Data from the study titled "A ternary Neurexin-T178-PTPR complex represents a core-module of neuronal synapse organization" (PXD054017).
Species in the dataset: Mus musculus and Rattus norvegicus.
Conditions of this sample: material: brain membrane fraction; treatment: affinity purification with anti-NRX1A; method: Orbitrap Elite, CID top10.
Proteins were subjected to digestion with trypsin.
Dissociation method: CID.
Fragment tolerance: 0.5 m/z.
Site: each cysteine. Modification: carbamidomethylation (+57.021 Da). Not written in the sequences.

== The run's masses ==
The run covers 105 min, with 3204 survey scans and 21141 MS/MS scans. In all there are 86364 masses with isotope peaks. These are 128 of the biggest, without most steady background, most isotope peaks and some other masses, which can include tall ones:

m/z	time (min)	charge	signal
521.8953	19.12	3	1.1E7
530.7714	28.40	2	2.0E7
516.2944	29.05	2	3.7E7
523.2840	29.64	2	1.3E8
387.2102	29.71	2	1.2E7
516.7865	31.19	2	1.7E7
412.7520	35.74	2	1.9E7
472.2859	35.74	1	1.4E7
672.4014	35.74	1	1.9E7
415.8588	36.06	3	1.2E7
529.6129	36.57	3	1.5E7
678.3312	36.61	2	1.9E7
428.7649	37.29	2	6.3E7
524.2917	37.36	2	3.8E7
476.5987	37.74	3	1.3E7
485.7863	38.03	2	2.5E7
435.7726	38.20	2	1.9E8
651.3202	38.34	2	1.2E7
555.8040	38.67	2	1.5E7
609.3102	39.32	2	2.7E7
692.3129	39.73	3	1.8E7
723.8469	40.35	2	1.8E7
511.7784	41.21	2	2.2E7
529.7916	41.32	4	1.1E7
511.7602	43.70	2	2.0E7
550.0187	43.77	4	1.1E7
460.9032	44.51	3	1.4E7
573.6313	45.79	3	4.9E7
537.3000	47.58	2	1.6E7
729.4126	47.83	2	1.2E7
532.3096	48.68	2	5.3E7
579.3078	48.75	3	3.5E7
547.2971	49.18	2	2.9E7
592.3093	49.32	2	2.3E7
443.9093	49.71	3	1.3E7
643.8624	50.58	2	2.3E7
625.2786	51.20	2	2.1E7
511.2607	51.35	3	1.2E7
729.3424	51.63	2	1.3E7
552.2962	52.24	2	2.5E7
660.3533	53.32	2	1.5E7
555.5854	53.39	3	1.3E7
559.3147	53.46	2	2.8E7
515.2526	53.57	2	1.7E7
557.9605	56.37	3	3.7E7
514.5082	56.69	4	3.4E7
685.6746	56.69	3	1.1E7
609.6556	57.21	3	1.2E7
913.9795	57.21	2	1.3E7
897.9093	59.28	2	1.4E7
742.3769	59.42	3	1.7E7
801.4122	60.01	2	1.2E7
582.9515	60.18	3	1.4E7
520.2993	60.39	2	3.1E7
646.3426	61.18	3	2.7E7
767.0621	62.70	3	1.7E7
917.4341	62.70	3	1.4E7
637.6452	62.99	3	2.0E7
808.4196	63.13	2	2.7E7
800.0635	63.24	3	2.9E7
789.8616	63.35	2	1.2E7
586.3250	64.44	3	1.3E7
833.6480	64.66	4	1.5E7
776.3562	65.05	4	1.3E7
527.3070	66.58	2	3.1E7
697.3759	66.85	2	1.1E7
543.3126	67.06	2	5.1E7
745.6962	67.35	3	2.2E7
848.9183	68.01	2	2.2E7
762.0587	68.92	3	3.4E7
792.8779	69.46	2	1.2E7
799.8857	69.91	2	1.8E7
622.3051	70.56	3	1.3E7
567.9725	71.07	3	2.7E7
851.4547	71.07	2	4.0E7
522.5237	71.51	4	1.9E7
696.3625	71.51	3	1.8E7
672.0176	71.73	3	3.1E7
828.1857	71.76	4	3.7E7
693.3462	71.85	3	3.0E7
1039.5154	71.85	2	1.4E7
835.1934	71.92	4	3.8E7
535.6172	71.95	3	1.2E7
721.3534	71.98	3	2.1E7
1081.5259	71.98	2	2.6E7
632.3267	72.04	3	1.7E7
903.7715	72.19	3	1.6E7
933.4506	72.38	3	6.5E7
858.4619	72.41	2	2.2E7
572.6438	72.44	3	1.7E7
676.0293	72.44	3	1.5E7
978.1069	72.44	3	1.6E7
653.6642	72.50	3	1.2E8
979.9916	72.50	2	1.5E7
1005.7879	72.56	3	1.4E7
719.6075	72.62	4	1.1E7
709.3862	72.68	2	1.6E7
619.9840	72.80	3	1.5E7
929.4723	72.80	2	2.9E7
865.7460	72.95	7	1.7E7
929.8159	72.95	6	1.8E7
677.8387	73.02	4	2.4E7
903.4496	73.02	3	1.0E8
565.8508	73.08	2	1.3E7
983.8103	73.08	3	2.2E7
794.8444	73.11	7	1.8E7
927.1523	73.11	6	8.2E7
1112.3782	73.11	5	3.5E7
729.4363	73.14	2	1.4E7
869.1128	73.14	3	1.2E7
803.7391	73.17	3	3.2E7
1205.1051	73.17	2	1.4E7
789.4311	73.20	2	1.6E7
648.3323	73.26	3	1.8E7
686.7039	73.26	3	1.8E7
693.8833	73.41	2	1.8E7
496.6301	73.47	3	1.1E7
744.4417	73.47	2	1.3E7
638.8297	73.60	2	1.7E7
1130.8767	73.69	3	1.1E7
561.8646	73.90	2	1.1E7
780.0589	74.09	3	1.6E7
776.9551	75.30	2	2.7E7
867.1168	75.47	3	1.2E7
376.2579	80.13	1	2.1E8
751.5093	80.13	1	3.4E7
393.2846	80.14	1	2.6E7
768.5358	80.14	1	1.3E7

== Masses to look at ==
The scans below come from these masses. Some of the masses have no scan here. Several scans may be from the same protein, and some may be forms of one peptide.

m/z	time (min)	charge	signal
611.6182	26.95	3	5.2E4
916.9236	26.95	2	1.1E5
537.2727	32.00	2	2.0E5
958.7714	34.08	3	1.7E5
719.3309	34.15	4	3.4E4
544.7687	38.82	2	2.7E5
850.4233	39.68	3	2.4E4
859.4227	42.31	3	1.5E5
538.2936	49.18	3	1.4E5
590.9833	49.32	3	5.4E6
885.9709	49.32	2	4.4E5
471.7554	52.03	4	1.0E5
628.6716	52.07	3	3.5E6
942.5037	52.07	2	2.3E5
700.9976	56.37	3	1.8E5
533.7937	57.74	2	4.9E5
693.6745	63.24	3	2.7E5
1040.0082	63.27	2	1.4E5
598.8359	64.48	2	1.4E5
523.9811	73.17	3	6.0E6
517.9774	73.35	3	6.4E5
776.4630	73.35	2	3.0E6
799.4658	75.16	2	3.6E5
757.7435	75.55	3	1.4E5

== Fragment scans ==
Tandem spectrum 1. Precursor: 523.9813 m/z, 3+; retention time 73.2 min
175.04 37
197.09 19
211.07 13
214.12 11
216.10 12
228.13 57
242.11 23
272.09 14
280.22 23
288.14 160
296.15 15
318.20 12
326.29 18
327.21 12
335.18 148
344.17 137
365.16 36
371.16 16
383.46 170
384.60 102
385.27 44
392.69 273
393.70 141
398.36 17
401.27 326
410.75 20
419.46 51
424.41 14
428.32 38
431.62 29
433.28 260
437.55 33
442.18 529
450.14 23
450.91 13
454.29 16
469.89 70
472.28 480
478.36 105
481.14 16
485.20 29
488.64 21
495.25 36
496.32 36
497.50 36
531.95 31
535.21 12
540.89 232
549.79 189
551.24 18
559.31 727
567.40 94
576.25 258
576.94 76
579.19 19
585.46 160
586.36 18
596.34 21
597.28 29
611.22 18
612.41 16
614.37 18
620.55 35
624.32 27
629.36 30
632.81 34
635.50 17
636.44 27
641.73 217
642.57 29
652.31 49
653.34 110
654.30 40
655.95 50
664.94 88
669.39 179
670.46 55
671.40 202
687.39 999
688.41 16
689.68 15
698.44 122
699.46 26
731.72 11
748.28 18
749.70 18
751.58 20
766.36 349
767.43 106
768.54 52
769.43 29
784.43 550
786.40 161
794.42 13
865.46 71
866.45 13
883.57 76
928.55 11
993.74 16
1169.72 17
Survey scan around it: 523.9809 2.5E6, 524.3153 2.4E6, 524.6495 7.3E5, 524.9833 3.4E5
Labelled peaks: 687.39 = y6 | 559.31 = y5 | 784.43 = b8 | 442.18 = b9²⁺ | 472.28 = y4 | 401.27 = y3 | 392.69 = b8²⁺ | 433.28 = b9-H2O²⁺ | 576.25 = b12-H2O²⁺ | 540.89 = b11-H2O²⁺ | 641.73 = b13²⁺ | 671.40 = b7 | 549.79 = b11²⁺ | 669.39 = y6-H2O | 786.40 = y7 | 288.14 = y2 | 585.46 = b12²⁺ | 344.17 = y6²⁺ | 698.44 = b14²⁺ | 653.34 = b7-H2O | 664.94 = y13²⁺ | 883.57 = b9 | 865.46 = b9-H2O | 175.04 = y1 | 495.25 = b5-H2O | 632.81 = b13-H2O²⁺ | 629.36 = y12²⁺ | 597.28 = b6-NH3 | 242.11 = b2 | 280.22 = y5²⁺ | 596.34 = b6-H2O | 688.41 = y6 isotope
Best candidate: QIASLTGLVQSALLR
Conf.: 99%
Source protein: SRC kinase signaling inhibitor 1 (Srcin1, Q9QWI6)

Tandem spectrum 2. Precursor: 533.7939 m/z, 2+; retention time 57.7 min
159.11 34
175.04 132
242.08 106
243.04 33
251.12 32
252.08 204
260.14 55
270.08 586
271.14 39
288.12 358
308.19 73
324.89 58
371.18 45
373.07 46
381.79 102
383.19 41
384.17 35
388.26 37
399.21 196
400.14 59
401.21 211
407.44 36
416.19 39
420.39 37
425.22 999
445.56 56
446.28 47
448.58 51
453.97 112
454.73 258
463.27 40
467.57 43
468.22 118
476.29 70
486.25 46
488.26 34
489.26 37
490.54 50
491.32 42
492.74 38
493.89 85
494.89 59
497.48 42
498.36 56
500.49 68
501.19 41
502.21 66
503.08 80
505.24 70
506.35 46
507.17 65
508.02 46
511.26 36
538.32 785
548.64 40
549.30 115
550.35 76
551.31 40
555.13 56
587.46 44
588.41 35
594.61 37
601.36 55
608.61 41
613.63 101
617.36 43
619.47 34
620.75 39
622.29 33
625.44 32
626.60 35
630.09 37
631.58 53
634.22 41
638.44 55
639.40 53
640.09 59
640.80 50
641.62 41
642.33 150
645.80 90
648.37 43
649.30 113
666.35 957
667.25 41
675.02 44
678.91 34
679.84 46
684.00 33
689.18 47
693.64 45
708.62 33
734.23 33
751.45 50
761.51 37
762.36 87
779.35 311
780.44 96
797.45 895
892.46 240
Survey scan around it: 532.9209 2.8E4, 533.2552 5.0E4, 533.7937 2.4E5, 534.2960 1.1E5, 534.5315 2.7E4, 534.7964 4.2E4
Labelled peaks: 425.22 = y3 | 666.35 = y5 | 797.45 = y6 | 538.32 = y4 | 270.08 = b2 | 288.12 = y2 | 779.35 = b6 | 892.46 = b7 | 401.21 = b3 | 252.08 = b2-H2O | 399.21 = y6²⁺ | 642.33 = b5 | 175.04 = y1 | 649.30 = y5-NH3 | 242.08 = a2 | 780.44 = b6 isotope | 762.36 = b6-NH3 | 383.19 = b3-H2O | 667.25 = y5 isotope | 511.26 = b4-H2O
Best candidate: (+27.99)-LQMQLHLR
Conf.: 85%
Other candidates: something else, 15%
Source protein: SRC kinase signaling inhibitor 1 (Srcin1, Q9QWI6)

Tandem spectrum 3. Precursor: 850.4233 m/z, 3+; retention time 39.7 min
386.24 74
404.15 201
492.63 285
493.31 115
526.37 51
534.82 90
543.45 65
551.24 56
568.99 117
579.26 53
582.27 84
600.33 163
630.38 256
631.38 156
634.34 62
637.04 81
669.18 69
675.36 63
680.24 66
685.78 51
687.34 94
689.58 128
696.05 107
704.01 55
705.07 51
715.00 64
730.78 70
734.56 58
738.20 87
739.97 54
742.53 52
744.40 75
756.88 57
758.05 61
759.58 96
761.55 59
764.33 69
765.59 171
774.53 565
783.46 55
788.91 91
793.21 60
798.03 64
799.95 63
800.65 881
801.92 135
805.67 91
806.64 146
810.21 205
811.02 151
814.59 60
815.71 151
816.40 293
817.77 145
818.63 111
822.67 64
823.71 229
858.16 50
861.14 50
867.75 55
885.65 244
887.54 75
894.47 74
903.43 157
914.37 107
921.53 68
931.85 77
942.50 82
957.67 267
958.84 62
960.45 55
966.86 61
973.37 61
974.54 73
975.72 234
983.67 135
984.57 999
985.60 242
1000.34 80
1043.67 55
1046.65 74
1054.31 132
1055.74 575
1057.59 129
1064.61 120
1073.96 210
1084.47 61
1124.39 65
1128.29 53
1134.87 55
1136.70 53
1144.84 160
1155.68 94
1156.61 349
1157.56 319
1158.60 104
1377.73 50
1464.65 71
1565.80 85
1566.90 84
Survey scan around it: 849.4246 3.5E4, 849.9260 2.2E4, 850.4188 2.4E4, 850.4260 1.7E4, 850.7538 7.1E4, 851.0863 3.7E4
Labelled peaks: 984.57 = y10 | 774.53 = b18-H2O²⁺ | 816.40 = y8 | 630.38 = y6 | 985.60 = y10 isotope | 975.72 = y21²⁺ | 1073.96 = y23²⁺ | 404.15 = b5 | 600.33 = b7 | 1144.84 = b26²⁺ | 903.43 = y19²⁺ | 806.64 = y17²⁺ | 689.58 = b16²⁺ | 1064.61 = y23-H2O²⁺ | 1155.68 = y12-NH3 | 687.34 = b8 | 1565.80 = b18 | 582.27 = b7-H2O | 1566.90 = b18 isotope | 637.04 = b15-H2O²⁺ | 887.54 = y9 | 744.40 = b9 | 386.24 = b5-H2O | 1464.65 = b17 | 543.45 = y11²⁺ | 758.05 = y16²⁺ | 960.45 = b22²⁺ | 783.46 = b18²⁺ | 1377.73 = b16
Best candidate: SSGATPVSGPPPPSASSTPAGQ(+0.98)PTAVSR
Conf.: 90%
Source protein: SRC kinase signaling inhibitor 1 (Srcin1, Q9QWI6)

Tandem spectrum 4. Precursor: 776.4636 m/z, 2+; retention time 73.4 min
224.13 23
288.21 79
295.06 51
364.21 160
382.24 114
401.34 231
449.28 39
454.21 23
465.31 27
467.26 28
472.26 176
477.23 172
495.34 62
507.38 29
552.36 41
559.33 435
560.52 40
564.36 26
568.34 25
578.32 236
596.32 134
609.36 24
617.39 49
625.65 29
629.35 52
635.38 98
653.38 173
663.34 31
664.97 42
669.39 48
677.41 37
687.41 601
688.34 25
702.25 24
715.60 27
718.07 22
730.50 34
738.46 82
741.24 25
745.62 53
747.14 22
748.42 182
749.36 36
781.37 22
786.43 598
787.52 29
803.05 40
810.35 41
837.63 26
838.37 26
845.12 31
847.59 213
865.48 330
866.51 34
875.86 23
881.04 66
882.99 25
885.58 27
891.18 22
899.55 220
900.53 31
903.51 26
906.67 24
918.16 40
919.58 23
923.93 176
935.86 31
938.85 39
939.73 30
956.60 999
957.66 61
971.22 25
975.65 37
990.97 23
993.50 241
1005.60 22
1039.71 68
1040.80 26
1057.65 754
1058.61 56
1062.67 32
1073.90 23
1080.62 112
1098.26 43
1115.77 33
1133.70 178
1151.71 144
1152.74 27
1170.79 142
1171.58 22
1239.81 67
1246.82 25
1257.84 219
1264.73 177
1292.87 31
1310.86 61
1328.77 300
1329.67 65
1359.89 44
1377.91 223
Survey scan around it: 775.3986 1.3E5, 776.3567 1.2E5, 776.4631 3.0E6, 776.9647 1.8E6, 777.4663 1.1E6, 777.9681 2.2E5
Labelled peaks: none
Best candidate: not identified

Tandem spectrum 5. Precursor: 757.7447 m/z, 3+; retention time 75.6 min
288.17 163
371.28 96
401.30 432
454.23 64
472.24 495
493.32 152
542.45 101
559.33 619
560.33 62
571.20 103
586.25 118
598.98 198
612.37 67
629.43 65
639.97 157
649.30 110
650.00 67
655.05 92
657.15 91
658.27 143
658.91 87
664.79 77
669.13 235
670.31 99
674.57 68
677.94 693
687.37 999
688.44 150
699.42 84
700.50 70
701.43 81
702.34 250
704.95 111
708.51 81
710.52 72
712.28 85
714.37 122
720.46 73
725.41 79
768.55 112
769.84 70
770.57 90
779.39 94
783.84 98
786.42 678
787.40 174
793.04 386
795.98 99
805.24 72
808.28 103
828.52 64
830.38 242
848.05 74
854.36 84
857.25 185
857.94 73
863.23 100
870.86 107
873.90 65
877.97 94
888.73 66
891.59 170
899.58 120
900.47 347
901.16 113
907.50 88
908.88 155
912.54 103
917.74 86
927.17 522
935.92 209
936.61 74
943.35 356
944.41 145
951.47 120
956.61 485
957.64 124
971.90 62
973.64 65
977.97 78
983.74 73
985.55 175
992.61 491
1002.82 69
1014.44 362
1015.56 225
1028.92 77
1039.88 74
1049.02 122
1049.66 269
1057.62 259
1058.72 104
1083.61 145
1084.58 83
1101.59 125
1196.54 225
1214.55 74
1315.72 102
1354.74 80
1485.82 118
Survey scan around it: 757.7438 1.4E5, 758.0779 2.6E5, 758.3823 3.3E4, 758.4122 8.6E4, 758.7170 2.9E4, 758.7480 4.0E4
Relative to scan 1, this peptide measures about 701.29 Da heavier. Recurring here: scan 1's y2, y3, y4, y5, y6, y7, y12²⁺ and y13²⁺. Shifted by that mass, divided by the ion's charge: scan 1's b2 to 943.35 (b8 here), b8 to 1485.82 (b14 here), b9²⁺ to 793.04 (b15²⁺ here), b11²⁺ to 900.47 (b17²⁺ here), b12²⁺ to 935.92 (b18²⁺ here).
Labelled peaks: 687.37 = y6 | 677.94 = b13-H2O²⁺ | 786.42 = y7 | 559.33 = y5 | 927.17 = b18-H2O²⁺ | 472.24 = y4 | 992.61 = b19²⁺ | 956.61 = y9 | 401.30 = y3 | 793.04 = b15²⁺ | 1014.44 = b9 | 943.35 = b8 | 900.47 = b17²⁺ | 1057.62 = y10 | 702.34 = b6 | 830.38 = b7 | 1196.54 = b11-H2O | 1015.56 = b9 isotope | 935.92 = b18²⁺ | 598.98 = b11-H2O²⁺ | 857.25 = b16²⁺ | 787.40 = y7 isotope | 891.59 = b17-H2O²⁺ | 288.17 = y2 | 688.44 = y6 isotope | 944.41 = b8 isotope | 658.27 = b12²⁺ | 1101.59 = b10 | 957.64 = y9 isotope | 1049.02 = b20²⁺ | 714.37 = y20³⁺ | 899.58 = y8 | 1485.82 = b14 | 649.30 = b12-H2O²⁺ | 1058.72 = y10 isotope | 1315.72 = b12 | 783.84 = b15-H2O²⁺ | 664.79 = y13²⁺ | 1214.55 = b11 | 848.05 = b16-H2O²⁺ | 629.43 = y12²⁺ | 454.23 = y4-H2O | 560.33 = y5 isotope
Best candidate: ME(-18.01)AMEKQIASLTGLVQSALLR
Conf.: 55%
Other candidates: MEAME(-18.01)KQIASLTGLVQSALLR, 20%; something else, 25%
The doubt is over which residue is modified.
Source protein: SRC kinase signaling inhibitor 1 (Srcin1, Q9QWI6), if the peptide is right

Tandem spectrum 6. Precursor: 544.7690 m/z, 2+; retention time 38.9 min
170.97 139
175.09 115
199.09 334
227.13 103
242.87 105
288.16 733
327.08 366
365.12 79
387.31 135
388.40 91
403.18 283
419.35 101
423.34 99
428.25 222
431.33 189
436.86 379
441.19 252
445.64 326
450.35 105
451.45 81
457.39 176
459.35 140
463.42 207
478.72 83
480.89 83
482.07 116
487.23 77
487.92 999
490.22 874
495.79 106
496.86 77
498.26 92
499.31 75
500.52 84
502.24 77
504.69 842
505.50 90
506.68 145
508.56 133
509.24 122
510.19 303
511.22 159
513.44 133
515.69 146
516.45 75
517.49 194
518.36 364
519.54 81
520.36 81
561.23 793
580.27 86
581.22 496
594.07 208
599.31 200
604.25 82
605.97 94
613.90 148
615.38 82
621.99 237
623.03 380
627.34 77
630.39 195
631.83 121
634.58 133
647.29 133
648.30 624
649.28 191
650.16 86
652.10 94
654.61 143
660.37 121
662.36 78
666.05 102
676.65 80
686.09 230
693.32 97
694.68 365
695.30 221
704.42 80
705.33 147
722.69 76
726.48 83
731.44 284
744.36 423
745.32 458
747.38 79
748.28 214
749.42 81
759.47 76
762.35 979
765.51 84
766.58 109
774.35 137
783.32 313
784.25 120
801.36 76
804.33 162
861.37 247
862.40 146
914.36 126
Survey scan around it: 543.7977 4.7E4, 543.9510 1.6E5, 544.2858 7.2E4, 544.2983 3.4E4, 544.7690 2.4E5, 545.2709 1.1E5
Labelled peaks: 762.35 = y7 | 490.22 = y4 | 561.23 = y5 | 288.16 = y2 | 648.30 = y6 | 581.22 = b6-H2O | 327.08 = b3 | 199.09 = b2 | 445.64 = y8²⁺ | 783.32 = b8-H2O | 510.19 = b5-H2O | 403.18 = y3 | 441.19 = b4 | 599.31 = b6 | 649.28 = y6 isotope | 914.36 = b9 | 175.09 = y1 | 502.24 = y9²⁺ | 801.36 = b8
Best candidate: (+27.99)-GLQNSASDLR
Conf.: 85%
Other candidates: something else, 15%
Source protein: SRC kinase signaling inhibitor 1 (Srcin1, Q9QWI6)

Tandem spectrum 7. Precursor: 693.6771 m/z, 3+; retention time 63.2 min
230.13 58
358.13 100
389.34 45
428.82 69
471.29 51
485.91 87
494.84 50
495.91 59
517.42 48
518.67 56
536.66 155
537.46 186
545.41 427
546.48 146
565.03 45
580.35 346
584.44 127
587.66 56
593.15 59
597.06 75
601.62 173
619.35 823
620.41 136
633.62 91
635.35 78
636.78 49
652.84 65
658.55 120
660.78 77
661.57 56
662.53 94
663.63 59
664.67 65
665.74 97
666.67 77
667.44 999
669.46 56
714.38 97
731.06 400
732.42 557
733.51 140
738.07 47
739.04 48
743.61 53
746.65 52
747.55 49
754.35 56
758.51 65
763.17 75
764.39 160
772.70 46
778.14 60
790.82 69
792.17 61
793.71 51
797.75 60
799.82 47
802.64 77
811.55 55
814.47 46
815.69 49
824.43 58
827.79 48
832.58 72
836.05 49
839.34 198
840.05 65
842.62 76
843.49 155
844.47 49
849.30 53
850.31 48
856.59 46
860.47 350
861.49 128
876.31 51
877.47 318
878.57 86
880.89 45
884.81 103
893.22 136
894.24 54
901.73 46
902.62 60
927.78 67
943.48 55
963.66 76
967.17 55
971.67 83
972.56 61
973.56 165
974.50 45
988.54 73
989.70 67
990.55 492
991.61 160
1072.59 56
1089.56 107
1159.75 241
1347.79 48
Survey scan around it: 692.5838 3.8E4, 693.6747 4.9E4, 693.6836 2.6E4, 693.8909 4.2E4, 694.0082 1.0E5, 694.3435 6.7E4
Labelled peaks: 619.35 = y5 | 732.42 = y6 | 990.55 = b8 | 545.41 = y9²⁺ | 731.06 = b12²⁺ | 860.47 = y7 | 877.47 = b7 | 537.46 = b9-H2O²⁺ | 601.62 = b10-H2O²⁺ or y10²⁺ | 991.61 = b8 isotope | 764.39 = b6 | 843.49 = y7-NH3 | 733.51 = y6 isotope | 620.41 = y5 isotope | 861.49 = y7 isotope | 658.55 = y11²⁺ | 1089.56 = y9 | 485.91 = y8-H2O²⁺ | 878.57 = b7 isotope | 635.35 = b5 | 988.54 = y8 | 494.84 = y8²⁺ | 844.47 = y7-NH3 isotope | 1347.79 = b11 | 389.34 = y3
Best candidate: YLNDEELITQQLN(+0.98)DLEK
Conf.: 95%
Source protein: SRC kinase signaling inhibitor 1 (Srcin1, Q9QWI6)

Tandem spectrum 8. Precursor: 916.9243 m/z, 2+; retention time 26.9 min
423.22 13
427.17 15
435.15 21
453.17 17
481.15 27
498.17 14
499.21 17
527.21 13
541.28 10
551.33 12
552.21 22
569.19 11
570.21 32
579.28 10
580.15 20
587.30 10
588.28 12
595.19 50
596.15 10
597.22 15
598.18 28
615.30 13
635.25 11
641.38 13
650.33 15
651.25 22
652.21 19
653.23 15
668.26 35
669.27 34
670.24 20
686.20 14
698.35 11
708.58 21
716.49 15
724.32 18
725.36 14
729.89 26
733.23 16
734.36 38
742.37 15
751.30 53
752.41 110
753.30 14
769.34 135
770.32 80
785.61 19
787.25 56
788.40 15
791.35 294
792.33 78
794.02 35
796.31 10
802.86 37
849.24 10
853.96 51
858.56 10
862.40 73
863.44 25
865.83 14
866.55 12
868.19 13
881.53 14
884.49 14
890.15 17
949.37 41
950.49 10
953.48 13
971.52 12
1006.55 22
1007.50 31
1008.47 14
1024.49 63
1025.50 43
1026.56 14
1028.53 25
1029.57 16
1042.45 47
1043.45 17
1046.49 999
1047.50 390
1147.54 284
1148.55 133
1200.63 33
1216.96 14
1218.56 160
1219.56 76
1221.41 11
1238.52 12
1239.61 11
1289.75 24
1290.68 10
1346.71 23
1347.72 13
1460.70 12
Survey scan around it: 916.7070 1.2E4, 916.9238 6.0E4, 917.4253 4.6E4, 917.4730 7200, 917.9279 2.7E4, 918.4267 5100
Labelled peaks: 1046.49 = y11 | 1047.50 = y11 isotope | 791.35 = y8 | 1147.54 = y12 | 1218.56 = y13 | 769.34 = b9-H2O | 1148.55 = y12 isotope | 792.33 = y8 isotope | 1219.56 = y13 isotope | 862.40 = y9 | 1024.49 = b12-H2O | 787.25 = b9 | 595.19 = y6 | 1042.45 = b12 | 949.37 = y10 | 802.86 = y18²⁺ | 668.26 = b8-H2O | 1200.63 = y13-H2O | 598.18 = b7-NH3 | 1028.53 = y11-H2O | 863.44 = y9 isotope | 1346.71 = y15 | 435.15 = y5 | 1043.45 = b12 isotope | 1029.57 = y11-H2O isotope | 788.40 = b9 isotope | 1347.72 = y15 isotope | 950.49 = y10 isotope | 596.15 = y6 isotope
Best candidate: VEGSNGAATPSAPVCGSGSK
Conf.: 99%
Source protein: SRC kinase signaling inhibitor 1 (Srcin1, Q9QWI6)

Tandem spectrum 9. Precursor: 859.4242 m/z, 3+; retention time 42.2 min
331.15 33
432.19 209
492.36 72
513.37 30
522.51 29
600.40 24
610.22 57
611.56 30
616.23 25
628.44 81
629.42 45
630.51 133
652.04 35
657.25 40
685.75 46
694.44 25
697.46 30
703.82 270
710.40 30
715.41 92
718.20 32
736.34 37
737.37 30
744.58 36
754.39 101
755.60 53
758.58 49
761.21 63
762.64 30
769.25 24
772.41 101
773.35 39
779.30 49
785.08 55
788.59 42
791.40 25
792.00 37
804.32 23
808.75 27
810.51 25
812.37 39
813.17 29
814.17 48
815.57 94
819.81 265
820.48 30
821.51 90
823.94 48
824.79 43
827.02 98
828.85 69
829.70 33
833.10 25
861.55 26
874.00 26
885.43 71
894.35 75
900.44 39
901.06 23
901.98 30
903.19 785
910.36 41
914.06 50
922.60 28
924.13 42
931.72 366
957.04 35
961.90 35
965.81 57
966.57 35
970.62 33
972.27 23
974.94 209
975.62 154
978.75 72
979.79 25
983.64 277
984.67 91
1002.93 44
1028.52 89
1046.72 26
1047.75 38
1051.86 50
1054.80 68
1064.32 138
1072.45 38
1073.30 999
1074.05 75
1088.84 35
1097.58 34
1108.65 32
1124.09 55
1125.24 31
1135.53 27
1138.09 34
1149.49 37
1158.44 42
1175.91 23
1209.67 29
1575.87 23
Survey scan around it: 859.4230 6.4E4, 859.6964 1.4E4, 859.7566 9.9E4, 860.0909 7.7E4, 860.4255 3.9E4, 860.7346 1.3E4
Labelled peaks: 1073.30 = y23²⁺ or b24²⁺ | 903.19 = y19²⁺ | 931.72 = y20²⁺ | 983.64 = y10 | 703.82 = b16²⁺ | 974.94 = y21²⁺ | 432.19 = b5 or y4 | 1064.32 = b24-H2O²⁺ or y23-H2O²⁺ | 630.51 = y6 | 772.41 = b9 | 754.39 = b9-H2O | 815.57 = y8 | 715.41 = b8 | 984.67 = y10 isotope | 628.44 = b7 | 758.58 = y7 | 773.35 = b9 isotope | 331.15 = b4
Best candidate: (+27.99)-SSGATPVSGPPPPSASSTPAGQPTAVSR
Conf.: 15%
Other candidates: S(+27.99)SGATPVSGPPPPSASSTPAGQPTAVSR, 10%; SS(+27.99)GATPVSGPPPPSASSTPAGQPTAVSR, 10%; something else, 65%
The doubt is over which residue is modified.
Source protein: SRC kinase signaling inhibitor 1 (Srcin1, Q9QWI6), if the peptide is right

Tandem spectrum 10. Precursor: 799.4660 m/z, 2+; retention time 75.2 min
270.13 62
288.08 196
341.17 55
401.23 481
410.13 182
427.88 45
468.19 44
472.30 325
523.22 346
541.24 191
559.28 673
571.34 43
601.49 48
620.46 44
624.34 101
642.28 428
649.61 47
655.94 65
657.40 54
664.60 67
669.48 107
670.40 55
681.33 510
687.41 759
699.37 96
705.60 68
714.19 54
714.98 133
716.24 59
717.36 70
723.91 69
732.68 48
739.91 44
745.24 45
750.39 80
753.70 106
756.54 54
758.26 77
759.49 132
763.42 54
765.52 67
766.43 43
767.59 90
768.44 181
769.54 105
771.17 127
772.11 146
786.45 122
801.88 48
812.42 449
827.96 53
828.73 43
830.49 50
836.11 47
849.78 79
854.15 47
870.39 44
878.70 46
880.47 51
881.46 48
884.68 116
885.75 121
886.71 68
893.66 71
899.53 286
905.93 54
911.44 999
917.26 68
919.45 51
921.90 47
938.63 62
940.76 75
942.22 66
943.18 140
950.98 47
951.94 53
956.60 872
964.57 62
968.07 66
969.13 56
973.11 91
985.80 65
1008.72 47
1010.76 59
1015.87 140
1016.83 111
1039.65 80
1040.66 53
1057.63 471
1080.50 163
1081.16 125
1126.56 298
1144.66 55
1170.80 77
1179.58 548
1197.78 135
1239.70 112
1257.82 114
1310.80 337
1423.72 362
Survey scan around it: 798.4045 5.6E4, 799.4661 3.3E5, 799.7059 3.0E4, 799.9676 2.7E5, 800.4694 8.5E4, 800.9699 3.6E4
Relative to scan 1, this peptide measures about 28.00 Da heavier. Recurring here: that scan's y2, y3, y4, y5, y6 and y7. Moved by the same mass: that scan's b7 to 699.37, b8 to 812.42, b9 to 911.44.
Labelled peaks: 911.44 = b9 | 956.60 = y9 | 687.41 = y6 | 559.28 = y5 | 1179.58 = b12-H2O | 681.33 = b7-H2O | 401.23 = y3 | 1057.63 = y10 | 812.42 = b8 | 642.28 = b6 | 1423.72 = b14 | 523.22 = b5-H2O | 1310.80 = b13 | 472.30 = y4 | 1126.56 = b11 | 899.53 = y8 | 288.08 = y2 | 541.24 = b5 | 410.13 = b4-H2O | 768.44 = y7-H2O | 786.45 = y7 | 1257.82 = y12 | 1239.70 = y12-H2O | 769.54 = y7-H2O isotope | 624.34 = b6-H2O | 699.37 = b7 | 1170.80 = y11 | 938.63 = y9-H2O | 341.17 = b3
Best candidate: (+27.99)-QIASLTGLVQSALLR
Conf.: 90%
Source protein: SRC kinase signaling inhibitor 1 (Srcin1, Q9QWI6)

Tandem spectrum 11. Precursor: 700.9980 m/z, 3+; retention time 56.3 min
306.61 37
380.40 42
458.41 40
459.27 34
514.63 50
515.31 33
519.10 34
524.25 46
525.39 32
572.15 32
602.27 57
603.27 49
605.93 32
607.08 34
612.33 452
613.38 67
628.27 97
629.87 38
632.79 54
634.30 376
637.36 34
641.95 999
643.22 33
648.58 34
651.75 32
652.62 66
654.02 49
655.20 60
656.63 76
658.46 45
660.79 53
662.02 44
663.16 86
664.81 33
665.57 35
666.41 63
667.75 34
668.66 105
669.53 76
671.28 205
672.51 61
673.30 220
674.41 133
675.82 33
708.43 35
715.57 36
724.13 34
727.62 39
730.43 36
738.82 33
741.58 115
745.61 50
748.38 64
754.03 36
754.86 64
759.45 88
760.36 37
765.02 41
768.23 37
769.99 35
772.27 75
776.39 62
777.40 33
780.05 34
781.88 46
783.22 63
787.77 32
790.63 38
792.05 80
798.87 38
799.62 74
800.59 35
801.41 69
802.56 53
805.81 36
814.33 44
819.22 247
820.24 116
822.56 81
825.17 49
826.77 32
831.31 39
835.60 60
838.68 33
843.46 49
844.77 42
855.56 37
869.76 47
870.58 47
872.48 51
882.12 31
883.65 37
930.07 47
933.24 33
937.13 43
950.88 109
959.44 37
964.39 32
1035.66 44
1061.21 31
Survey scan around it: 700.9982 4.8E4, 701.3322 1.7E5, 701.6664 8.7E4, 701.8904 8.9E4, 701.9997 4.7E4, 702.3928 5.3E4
Labelled peaks: 641.95 = y12²⁺ | 612.33 = y6 | 819.22 = b10 | 673.30 = b8-H2O | 820.24 = b10 isotope | 741.58 = y15²⁺ | 668.66 = y13-H2O²⁺ | 759.45 = y7 | 663.16 = b15-H2O²⁺ or a8 | 822.56 = b18²⁺ | 792.05 = y16²⁺ | 613.38 = y6 isotope | 748.38 = b9 | 872.48 = y8 | 760.36 = y7 isotope | 515.31 = y5
Best candidate: (+27.99)-STGSASTAGAPPSELFPGPGER
Conf.: 45%
Other candidates: STGS(+27.99)ASTAGAPPSELFPGPGER, 15%; S(+27.99)TGSASTAGAPPSELFPGPGER, 15%; ST(+27.99)GSASTAGAPPSELFPGPGER, 10%; something else, 15%
The doubt is over which residue is modified.
Source protein: SRC kinase signaling inhibitor 1 (Srcin1, Q9QWI6), if the peptide is right

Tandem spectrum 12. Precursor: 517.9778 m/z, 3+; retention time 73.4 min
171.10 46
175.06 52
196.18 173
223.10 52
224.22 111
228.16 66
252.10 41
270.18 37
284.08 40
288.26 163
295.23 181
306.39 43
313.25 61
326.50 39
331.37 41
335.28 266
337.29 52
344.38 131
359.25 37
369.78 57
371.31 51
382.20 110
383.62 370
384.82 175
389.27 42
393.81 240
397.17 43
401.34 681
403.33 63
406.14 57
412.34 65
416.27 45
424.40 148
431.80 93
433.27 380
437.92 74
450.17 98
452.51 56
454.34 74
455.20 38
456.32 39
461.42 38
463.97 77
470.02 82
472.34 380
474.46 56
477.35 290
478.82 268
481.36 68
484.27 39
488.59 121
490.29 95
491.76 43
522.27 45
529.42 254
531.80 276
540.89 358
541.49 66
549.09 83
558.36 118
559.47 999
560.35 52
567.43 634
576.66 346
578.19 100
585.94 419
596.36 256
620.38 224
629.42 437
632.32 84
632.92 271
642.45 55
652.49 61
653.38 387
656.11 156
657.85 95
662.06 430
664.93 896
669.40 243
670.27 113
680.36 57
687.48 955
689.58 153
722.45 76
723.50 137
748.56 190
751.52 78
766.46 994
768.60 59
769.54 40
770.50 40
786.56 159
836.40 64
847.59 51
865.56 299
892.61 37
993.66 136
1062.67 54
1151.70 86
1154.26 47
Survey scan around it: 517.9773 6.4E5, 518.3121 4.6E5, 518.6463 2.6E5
Compared with scan 1, the neutral mass is about 18.01 Da lighter. Recurring here: that scan's y1, y2, y3, y4, y5, y6, y6²⁺ and y7. Moved by the same mass, divided by the ion's charge: that scan's b7 to 653.38, b8 to 766.46, b8²⁺ to 383.62, b9 to 865.56, b9²⁺ to 433.27.
Labelled peaks: 559.47 = y5 | 766.46 = b8 | 687.48 = y6 | 401.34 = y3 | 567.43 = b12-H2O²⁺ | 585.94 = y11²⁺ | 653.38 = b7 | 472.34 = y4 | 433.27 = b9²⁺ | 383.62 = b8²⁺ | 540.89 = b11²⁺ | 576.66 = b12²⁺ | 865.56 = b9 | 477.35 = b5-H2O | 531.80 = b11-H2O²⁺ | 632.92 = b13²⁺ | 478.82 = y9²⁺ | 596.36 = b6 | 529.42 = y10²⁺ | 669.40 = y6-H2O | 393.81 = y7²⁺ | 620.38 = y12²⁺ | 295.23 = b3-H2O | 288.26 = y2 | 786.56 = y7 | 656.11 = y13²⁺ | 689.58 = b14²⁺ | 424.40 = b9-H2O²⁺ | 993.66 = b10 | 344.38 = y6²⁺ | 670.27 = y6-H2O isotope | 382.20 = b4 | 450.17 = y8²⁺ | 1151.70 = b12 | 470.02 = y9-H2O²⁺ | 454.34 = y4-H2O | 313.25 = b3 | 175.06 = y1 | 560.35 = y5 isotope | 270.18 = y2-H2O
Best candidate: QIAS(-18.01)LTGLVQSALLR
Conf.: 85%
Other candidates: something else, 15%
Source protein: SRC kinase signaling inhibitor 1 (Srcin1, Q9QWI6)

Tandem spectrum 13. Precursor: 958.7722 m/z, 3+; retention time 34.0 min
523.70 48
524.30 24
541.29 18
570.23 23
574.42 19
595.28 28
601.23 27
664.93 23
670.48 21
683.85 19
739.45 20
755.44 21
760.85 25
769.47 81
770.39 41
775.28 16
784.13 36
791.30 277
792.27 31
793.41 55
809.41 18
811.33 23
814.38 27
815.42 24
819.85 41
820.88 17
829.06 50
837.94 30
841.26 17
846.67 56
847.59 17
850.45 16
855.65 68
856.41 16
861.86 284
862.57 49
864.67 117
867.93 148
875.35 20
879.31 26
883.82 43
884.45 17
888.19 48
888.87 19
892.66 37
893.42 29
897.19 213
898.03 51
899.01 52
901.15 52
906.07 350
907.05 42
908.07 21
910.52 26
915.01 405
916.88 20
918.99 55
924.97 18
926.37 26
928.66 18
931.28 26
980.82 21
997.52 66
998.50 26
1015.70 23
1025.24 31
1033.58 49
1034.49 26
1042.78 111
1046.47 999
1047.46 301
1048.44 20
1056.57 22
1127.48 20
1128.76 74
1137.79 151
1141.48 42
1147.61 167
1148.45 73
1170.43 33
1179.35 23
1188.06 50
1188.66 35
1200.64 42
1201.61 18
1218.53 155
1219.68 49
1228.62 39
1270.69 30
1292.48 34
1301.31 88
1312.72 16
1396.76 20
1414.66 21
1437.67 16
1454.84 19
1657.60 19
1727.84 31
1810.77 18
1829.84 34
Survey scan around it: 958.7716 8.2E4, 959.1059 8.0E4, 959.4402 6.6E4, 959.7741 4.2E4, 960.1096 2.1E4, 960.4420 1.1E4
Against scan 8, this peptide measures about 1041.46 Da heavier. The peaks in common include that scan's y6, y8, y9, y11, y12 and y13.
Labelled peaks: 1046.47 = y11 | 915.01 = b19²⁺ | 906.07 = b19-H2O²⁺ | 1047.46 = y11 isotope | 861.86 = y27-H2O³⁺ | 791.30 = y8 | 1147.61 = y12 | 1218.53 = y13 | 1137.79 = y24²⁺ | 864.67 = b18²⁺ | 1042.78 = b22²⁺ | 1301.31 = y27²⁺ | 1148.45 = y12 isotope | 793.41 = b16²⁺ | 1188.06 = y25²⁺ | 829.06 = b17²⁺ | 862.57 = y9 | 1219.68 = y13 isotope | 1141.48 = b11 | 1200.64 = y13-H2O | 792.27 = y8 isotope | 1727.84 = b18 | 1270.69 = b12 | 595.28 = y6 | 601.23 = b6 | 1414.66 = b14 | 916.88 = y20²⁺ | 1201.61 = y13-H2O isotope
Best candidate: GSEPETPSEKVEGSNGAATPSAPVCGSGSK
Conf.: 99%
Source protein: SRC kinase signaling inhibitor 1 (Srcin1, Q9QWI6)

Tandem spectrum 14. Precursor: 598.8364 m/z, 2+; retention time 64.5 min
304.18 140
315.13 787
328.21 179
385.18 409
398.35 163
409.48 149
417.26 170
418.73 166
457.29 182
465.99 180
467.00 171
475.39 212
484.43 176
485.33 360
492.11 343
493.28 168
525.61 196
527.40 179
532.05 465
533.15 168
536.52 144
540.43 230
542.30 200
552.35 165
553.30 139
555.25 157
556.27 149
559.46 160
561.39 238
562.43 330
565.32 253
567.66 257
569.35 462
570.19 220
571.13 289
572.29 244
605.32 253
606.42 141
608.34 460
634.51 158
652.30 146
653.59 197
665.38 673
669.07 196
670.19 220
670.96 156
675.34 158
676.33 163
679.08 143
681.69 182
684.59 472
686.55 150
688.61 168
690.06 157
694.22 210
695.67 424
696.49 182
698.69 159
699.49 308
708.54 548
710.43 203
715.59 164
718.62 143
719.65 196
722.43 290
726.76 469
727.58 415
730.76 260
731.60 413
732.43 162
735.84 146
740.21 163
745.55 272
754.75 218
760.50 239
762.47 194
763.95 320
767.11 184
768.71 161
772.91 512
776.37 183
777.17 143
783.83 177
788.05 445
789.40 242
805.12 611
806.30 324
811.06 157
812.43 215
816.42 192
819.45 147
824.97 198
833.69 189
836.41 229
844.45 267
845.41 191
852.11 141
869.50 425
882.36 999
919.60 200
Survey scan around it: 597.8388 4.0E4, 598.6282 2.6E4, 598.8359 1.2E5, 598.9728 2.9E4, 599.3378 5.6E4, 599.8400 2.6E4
Labelled peaks: 882.36 = b9 | 315.13 = y3 | 665.38 = y7 | 608.34 = y6 | 869.50 = y9 | 385.18 = b4 | 812.43 = y8 | 328.21 = b3
Best candidate: (+27.99)-SLVGFGPPVPAK
Conf.: 85%
Other candidates: something else, 15%
Source protein: SRC kinase signaling inhibitor 1 (Srcin1, Q9QWI6)

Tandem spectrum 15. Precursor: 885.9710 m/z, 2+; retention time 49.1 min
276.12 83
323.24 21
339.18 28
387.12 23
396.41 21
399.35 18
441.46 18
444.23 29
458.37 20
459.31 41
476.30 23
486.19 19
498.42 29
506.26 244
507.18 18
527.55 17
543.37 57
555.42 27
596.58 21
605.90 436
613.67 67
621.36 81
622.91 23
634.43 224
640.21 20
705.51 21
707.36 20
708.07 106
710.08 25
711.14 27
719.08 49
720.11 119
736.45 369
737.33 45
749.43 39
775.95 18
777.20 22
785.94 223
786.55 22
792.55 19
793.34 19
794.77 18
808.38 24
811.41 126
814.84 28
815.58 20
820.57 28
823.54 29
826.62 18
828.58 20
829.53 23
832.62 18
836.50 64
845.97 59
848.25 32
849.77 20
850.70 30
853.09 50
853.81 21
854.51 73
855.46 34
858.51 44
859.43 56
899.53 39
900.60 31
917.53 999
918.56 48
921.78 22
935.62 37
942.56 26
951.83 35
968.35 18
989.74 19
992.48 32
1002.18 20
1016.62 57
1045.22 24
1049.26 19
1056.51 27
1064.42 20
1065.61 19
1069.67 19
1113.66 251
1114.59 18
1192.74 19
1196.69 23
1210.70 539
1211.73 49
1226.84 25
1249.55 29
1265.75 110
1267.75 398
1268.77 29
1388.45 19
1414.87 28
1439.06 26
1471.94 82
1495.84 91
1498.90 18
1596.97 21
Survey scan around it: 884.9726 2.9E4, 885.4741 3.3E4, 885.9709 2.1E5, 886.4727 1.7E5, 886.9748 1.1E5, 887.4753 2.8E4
Labelled peaks: 917.53 = y8 | 1210.70 = y11 | 605.90 = y11²⁺ | 1267.75 = y12 | 736.45 = y14²⁺ | 1113.66 = y10 | 506.26 = y4 | 634.43 = y12²⁺ | 785.94 = y15²⁺ | 1265.75 = b13 | 708.07 = y13²⁺ | 1495.84 = b15 | 276.12 = y2 | 1471.94 = y14 | 621.36 = y5 | 854.51 = b9 | 836.50 = b9-H2O | 543.37 = b6-H2O | 1016.62 = y9 | 1211.73 = y11 isotope | 918.56 = y8 isotope | 459.31 = y8²⁺ | 899.53 = y8-H2O | 749.43 = y6 | 855.46 = b9 isotope | 1268.77 = y12 isotope | 820.57 = y7 | 339.18 = b4-H2O | 1414.87 = y13 | 476.30 = a5 | 1596.97 = b16 | 1192.74 = y11-H2O | 507.18 = y4 isotope | 1114.59 = y10 isotope
Best candidate: SLVGFGPPVPAKDTETR
Conf.: 99%
Source protein: SRC kinase signaling inhibitor 1 (Srcin1, Q9QWI6)

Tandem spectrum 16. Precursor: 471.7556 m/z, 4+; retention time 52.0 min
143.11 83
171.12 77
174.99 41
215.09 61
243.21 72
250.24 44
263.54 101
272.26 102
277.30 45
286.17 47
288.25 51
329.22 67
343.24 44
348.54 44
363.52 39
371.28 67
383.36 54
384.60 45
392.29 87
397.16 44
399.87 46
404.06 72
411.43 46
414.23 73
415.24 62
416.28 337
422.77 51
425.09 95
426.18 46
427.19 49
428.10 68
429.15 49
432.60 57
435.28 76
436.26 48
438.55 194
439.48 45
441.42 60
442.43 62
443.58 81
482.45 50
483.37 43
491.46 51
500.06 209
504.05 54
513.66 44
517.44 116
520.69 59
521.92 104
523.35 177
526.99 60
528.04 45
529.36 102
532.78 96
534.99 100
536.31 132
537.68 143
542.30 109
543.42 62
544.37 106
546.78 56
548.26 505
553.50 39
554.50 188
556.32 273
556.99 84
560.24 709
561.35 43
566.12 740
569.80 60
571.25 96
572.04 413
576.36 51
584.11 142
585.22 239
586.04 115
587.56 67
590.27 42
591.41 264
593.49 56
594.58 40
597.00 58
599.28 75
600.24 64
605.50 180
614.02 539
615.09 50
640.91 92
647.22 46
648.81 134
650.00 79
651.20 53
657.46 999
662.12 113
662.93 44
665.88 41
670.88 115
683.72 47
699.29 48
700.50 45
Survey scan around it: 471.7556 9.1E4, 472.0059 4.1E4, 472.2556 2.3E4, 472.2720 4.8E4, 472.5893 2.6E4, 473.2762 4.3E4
Labelled peaks: 657.46 = y5 | 614.02 = y10²⁺ | 572.04 = y15³⁺ | 416.28 = y3 | 556.32 = y9²⁺ | 500.06 = y8²⁺ | 670.88 = b13²⁺ | 544.37 = y4 | 521.92 = b10²⁺ | 571.25 = b6 | 143.11 = a2 | 171.12 = b2 | 288.25 = y2
Best candidate: GLQNSASDLRGQLQQLR
Conf.: 99%
Source protein: SRC kinase signaling inhibitor 1 (Srcin1, Q9QWI6)

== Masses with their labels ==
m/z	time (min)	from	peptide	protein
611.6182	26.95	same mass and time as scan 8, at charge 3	VEGSNGAATPSAPVCGSGSK	Srcin1
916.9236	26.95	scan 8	VEGSNGAATPSAPVCGSGSK	Srcin1
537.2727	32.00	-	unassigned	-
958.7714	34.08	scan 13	GSEPETPSEKVEGSNGAATPSAPVCGSGSK	Srcin1
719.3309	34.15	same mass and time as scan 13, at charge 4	GSEPETPSEKVEGSNGAATPSAPVCGSGSK	Srcin1
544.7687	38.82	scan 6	(+27.99)-GLQNSASDLR	Srcin1
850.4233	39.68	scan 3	SSGATPVSGPPPPSASSTPAGQ(+0.98)PTAVSR	Srcin1
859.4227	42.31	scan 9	(+27.99)-SSGATPVSGPPPPSASSTPAGQPTAVSR (only a guess)	Srcin1, if the peptide is right
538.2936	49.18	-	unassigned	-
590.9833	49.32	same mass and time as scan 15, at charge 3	SLVGFGPPVPAKDTETR	Srcin1
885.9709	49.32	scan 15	SLVGFGPPVPAKDTETR	Srcin1
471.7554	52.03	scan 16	GLQNSASDLRGQLQQLR	Srcin1
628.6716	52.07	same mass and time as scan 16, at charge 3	GLQNSASDLRGQLQQLR	Srcin1
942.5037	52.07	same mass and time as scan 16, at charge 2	GLQNSASDLRGQLQQLR	Srcin1
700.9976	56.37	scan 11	(+27.99)-STGSASTAGAPPSELFPGPGER (only a guess)	Srcin1, if the peptide is right
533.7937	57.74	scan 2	(+27.99)-LQMQLHLR	Srcin1
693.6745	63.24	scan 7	YLNDEELITQQLN(+0.98)DLEK	Srcin1
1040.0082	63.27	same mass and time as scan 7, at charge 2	YLNDEELITQQLN(+0.98)DLEK	Srcin1
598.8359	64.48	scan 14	(+27.99)-SLVGFGPPVPAK	Srcin1
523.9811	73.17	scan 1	QIASLTGLVQSALLR	Srcin1
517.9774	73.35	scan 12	QIAS(-18.01)LTGLVQSALLR	Srcin1
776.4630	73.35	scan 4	unassigned	-
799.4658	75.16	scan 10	(+27.99)-QIASLTGLVQSALLR	Srcin1
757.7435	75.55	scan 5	ME(-18.01)AMEKQIASLTGLVQSALLR (uncertain)	Srcin1, if the peptide is right

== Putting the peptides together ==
- Scans 1, 2, 3, 6, 7, 8, 10, 12, 13, 14, 15 and 16: 10 peptides of SRC kinase signaling inhibitor 1 (Srcin1, Q9QWI6). These scans cover residues 617-633, 642-739 and 789-805 of its 1250 residues. Scans 5, 9 and 11 may belong here too.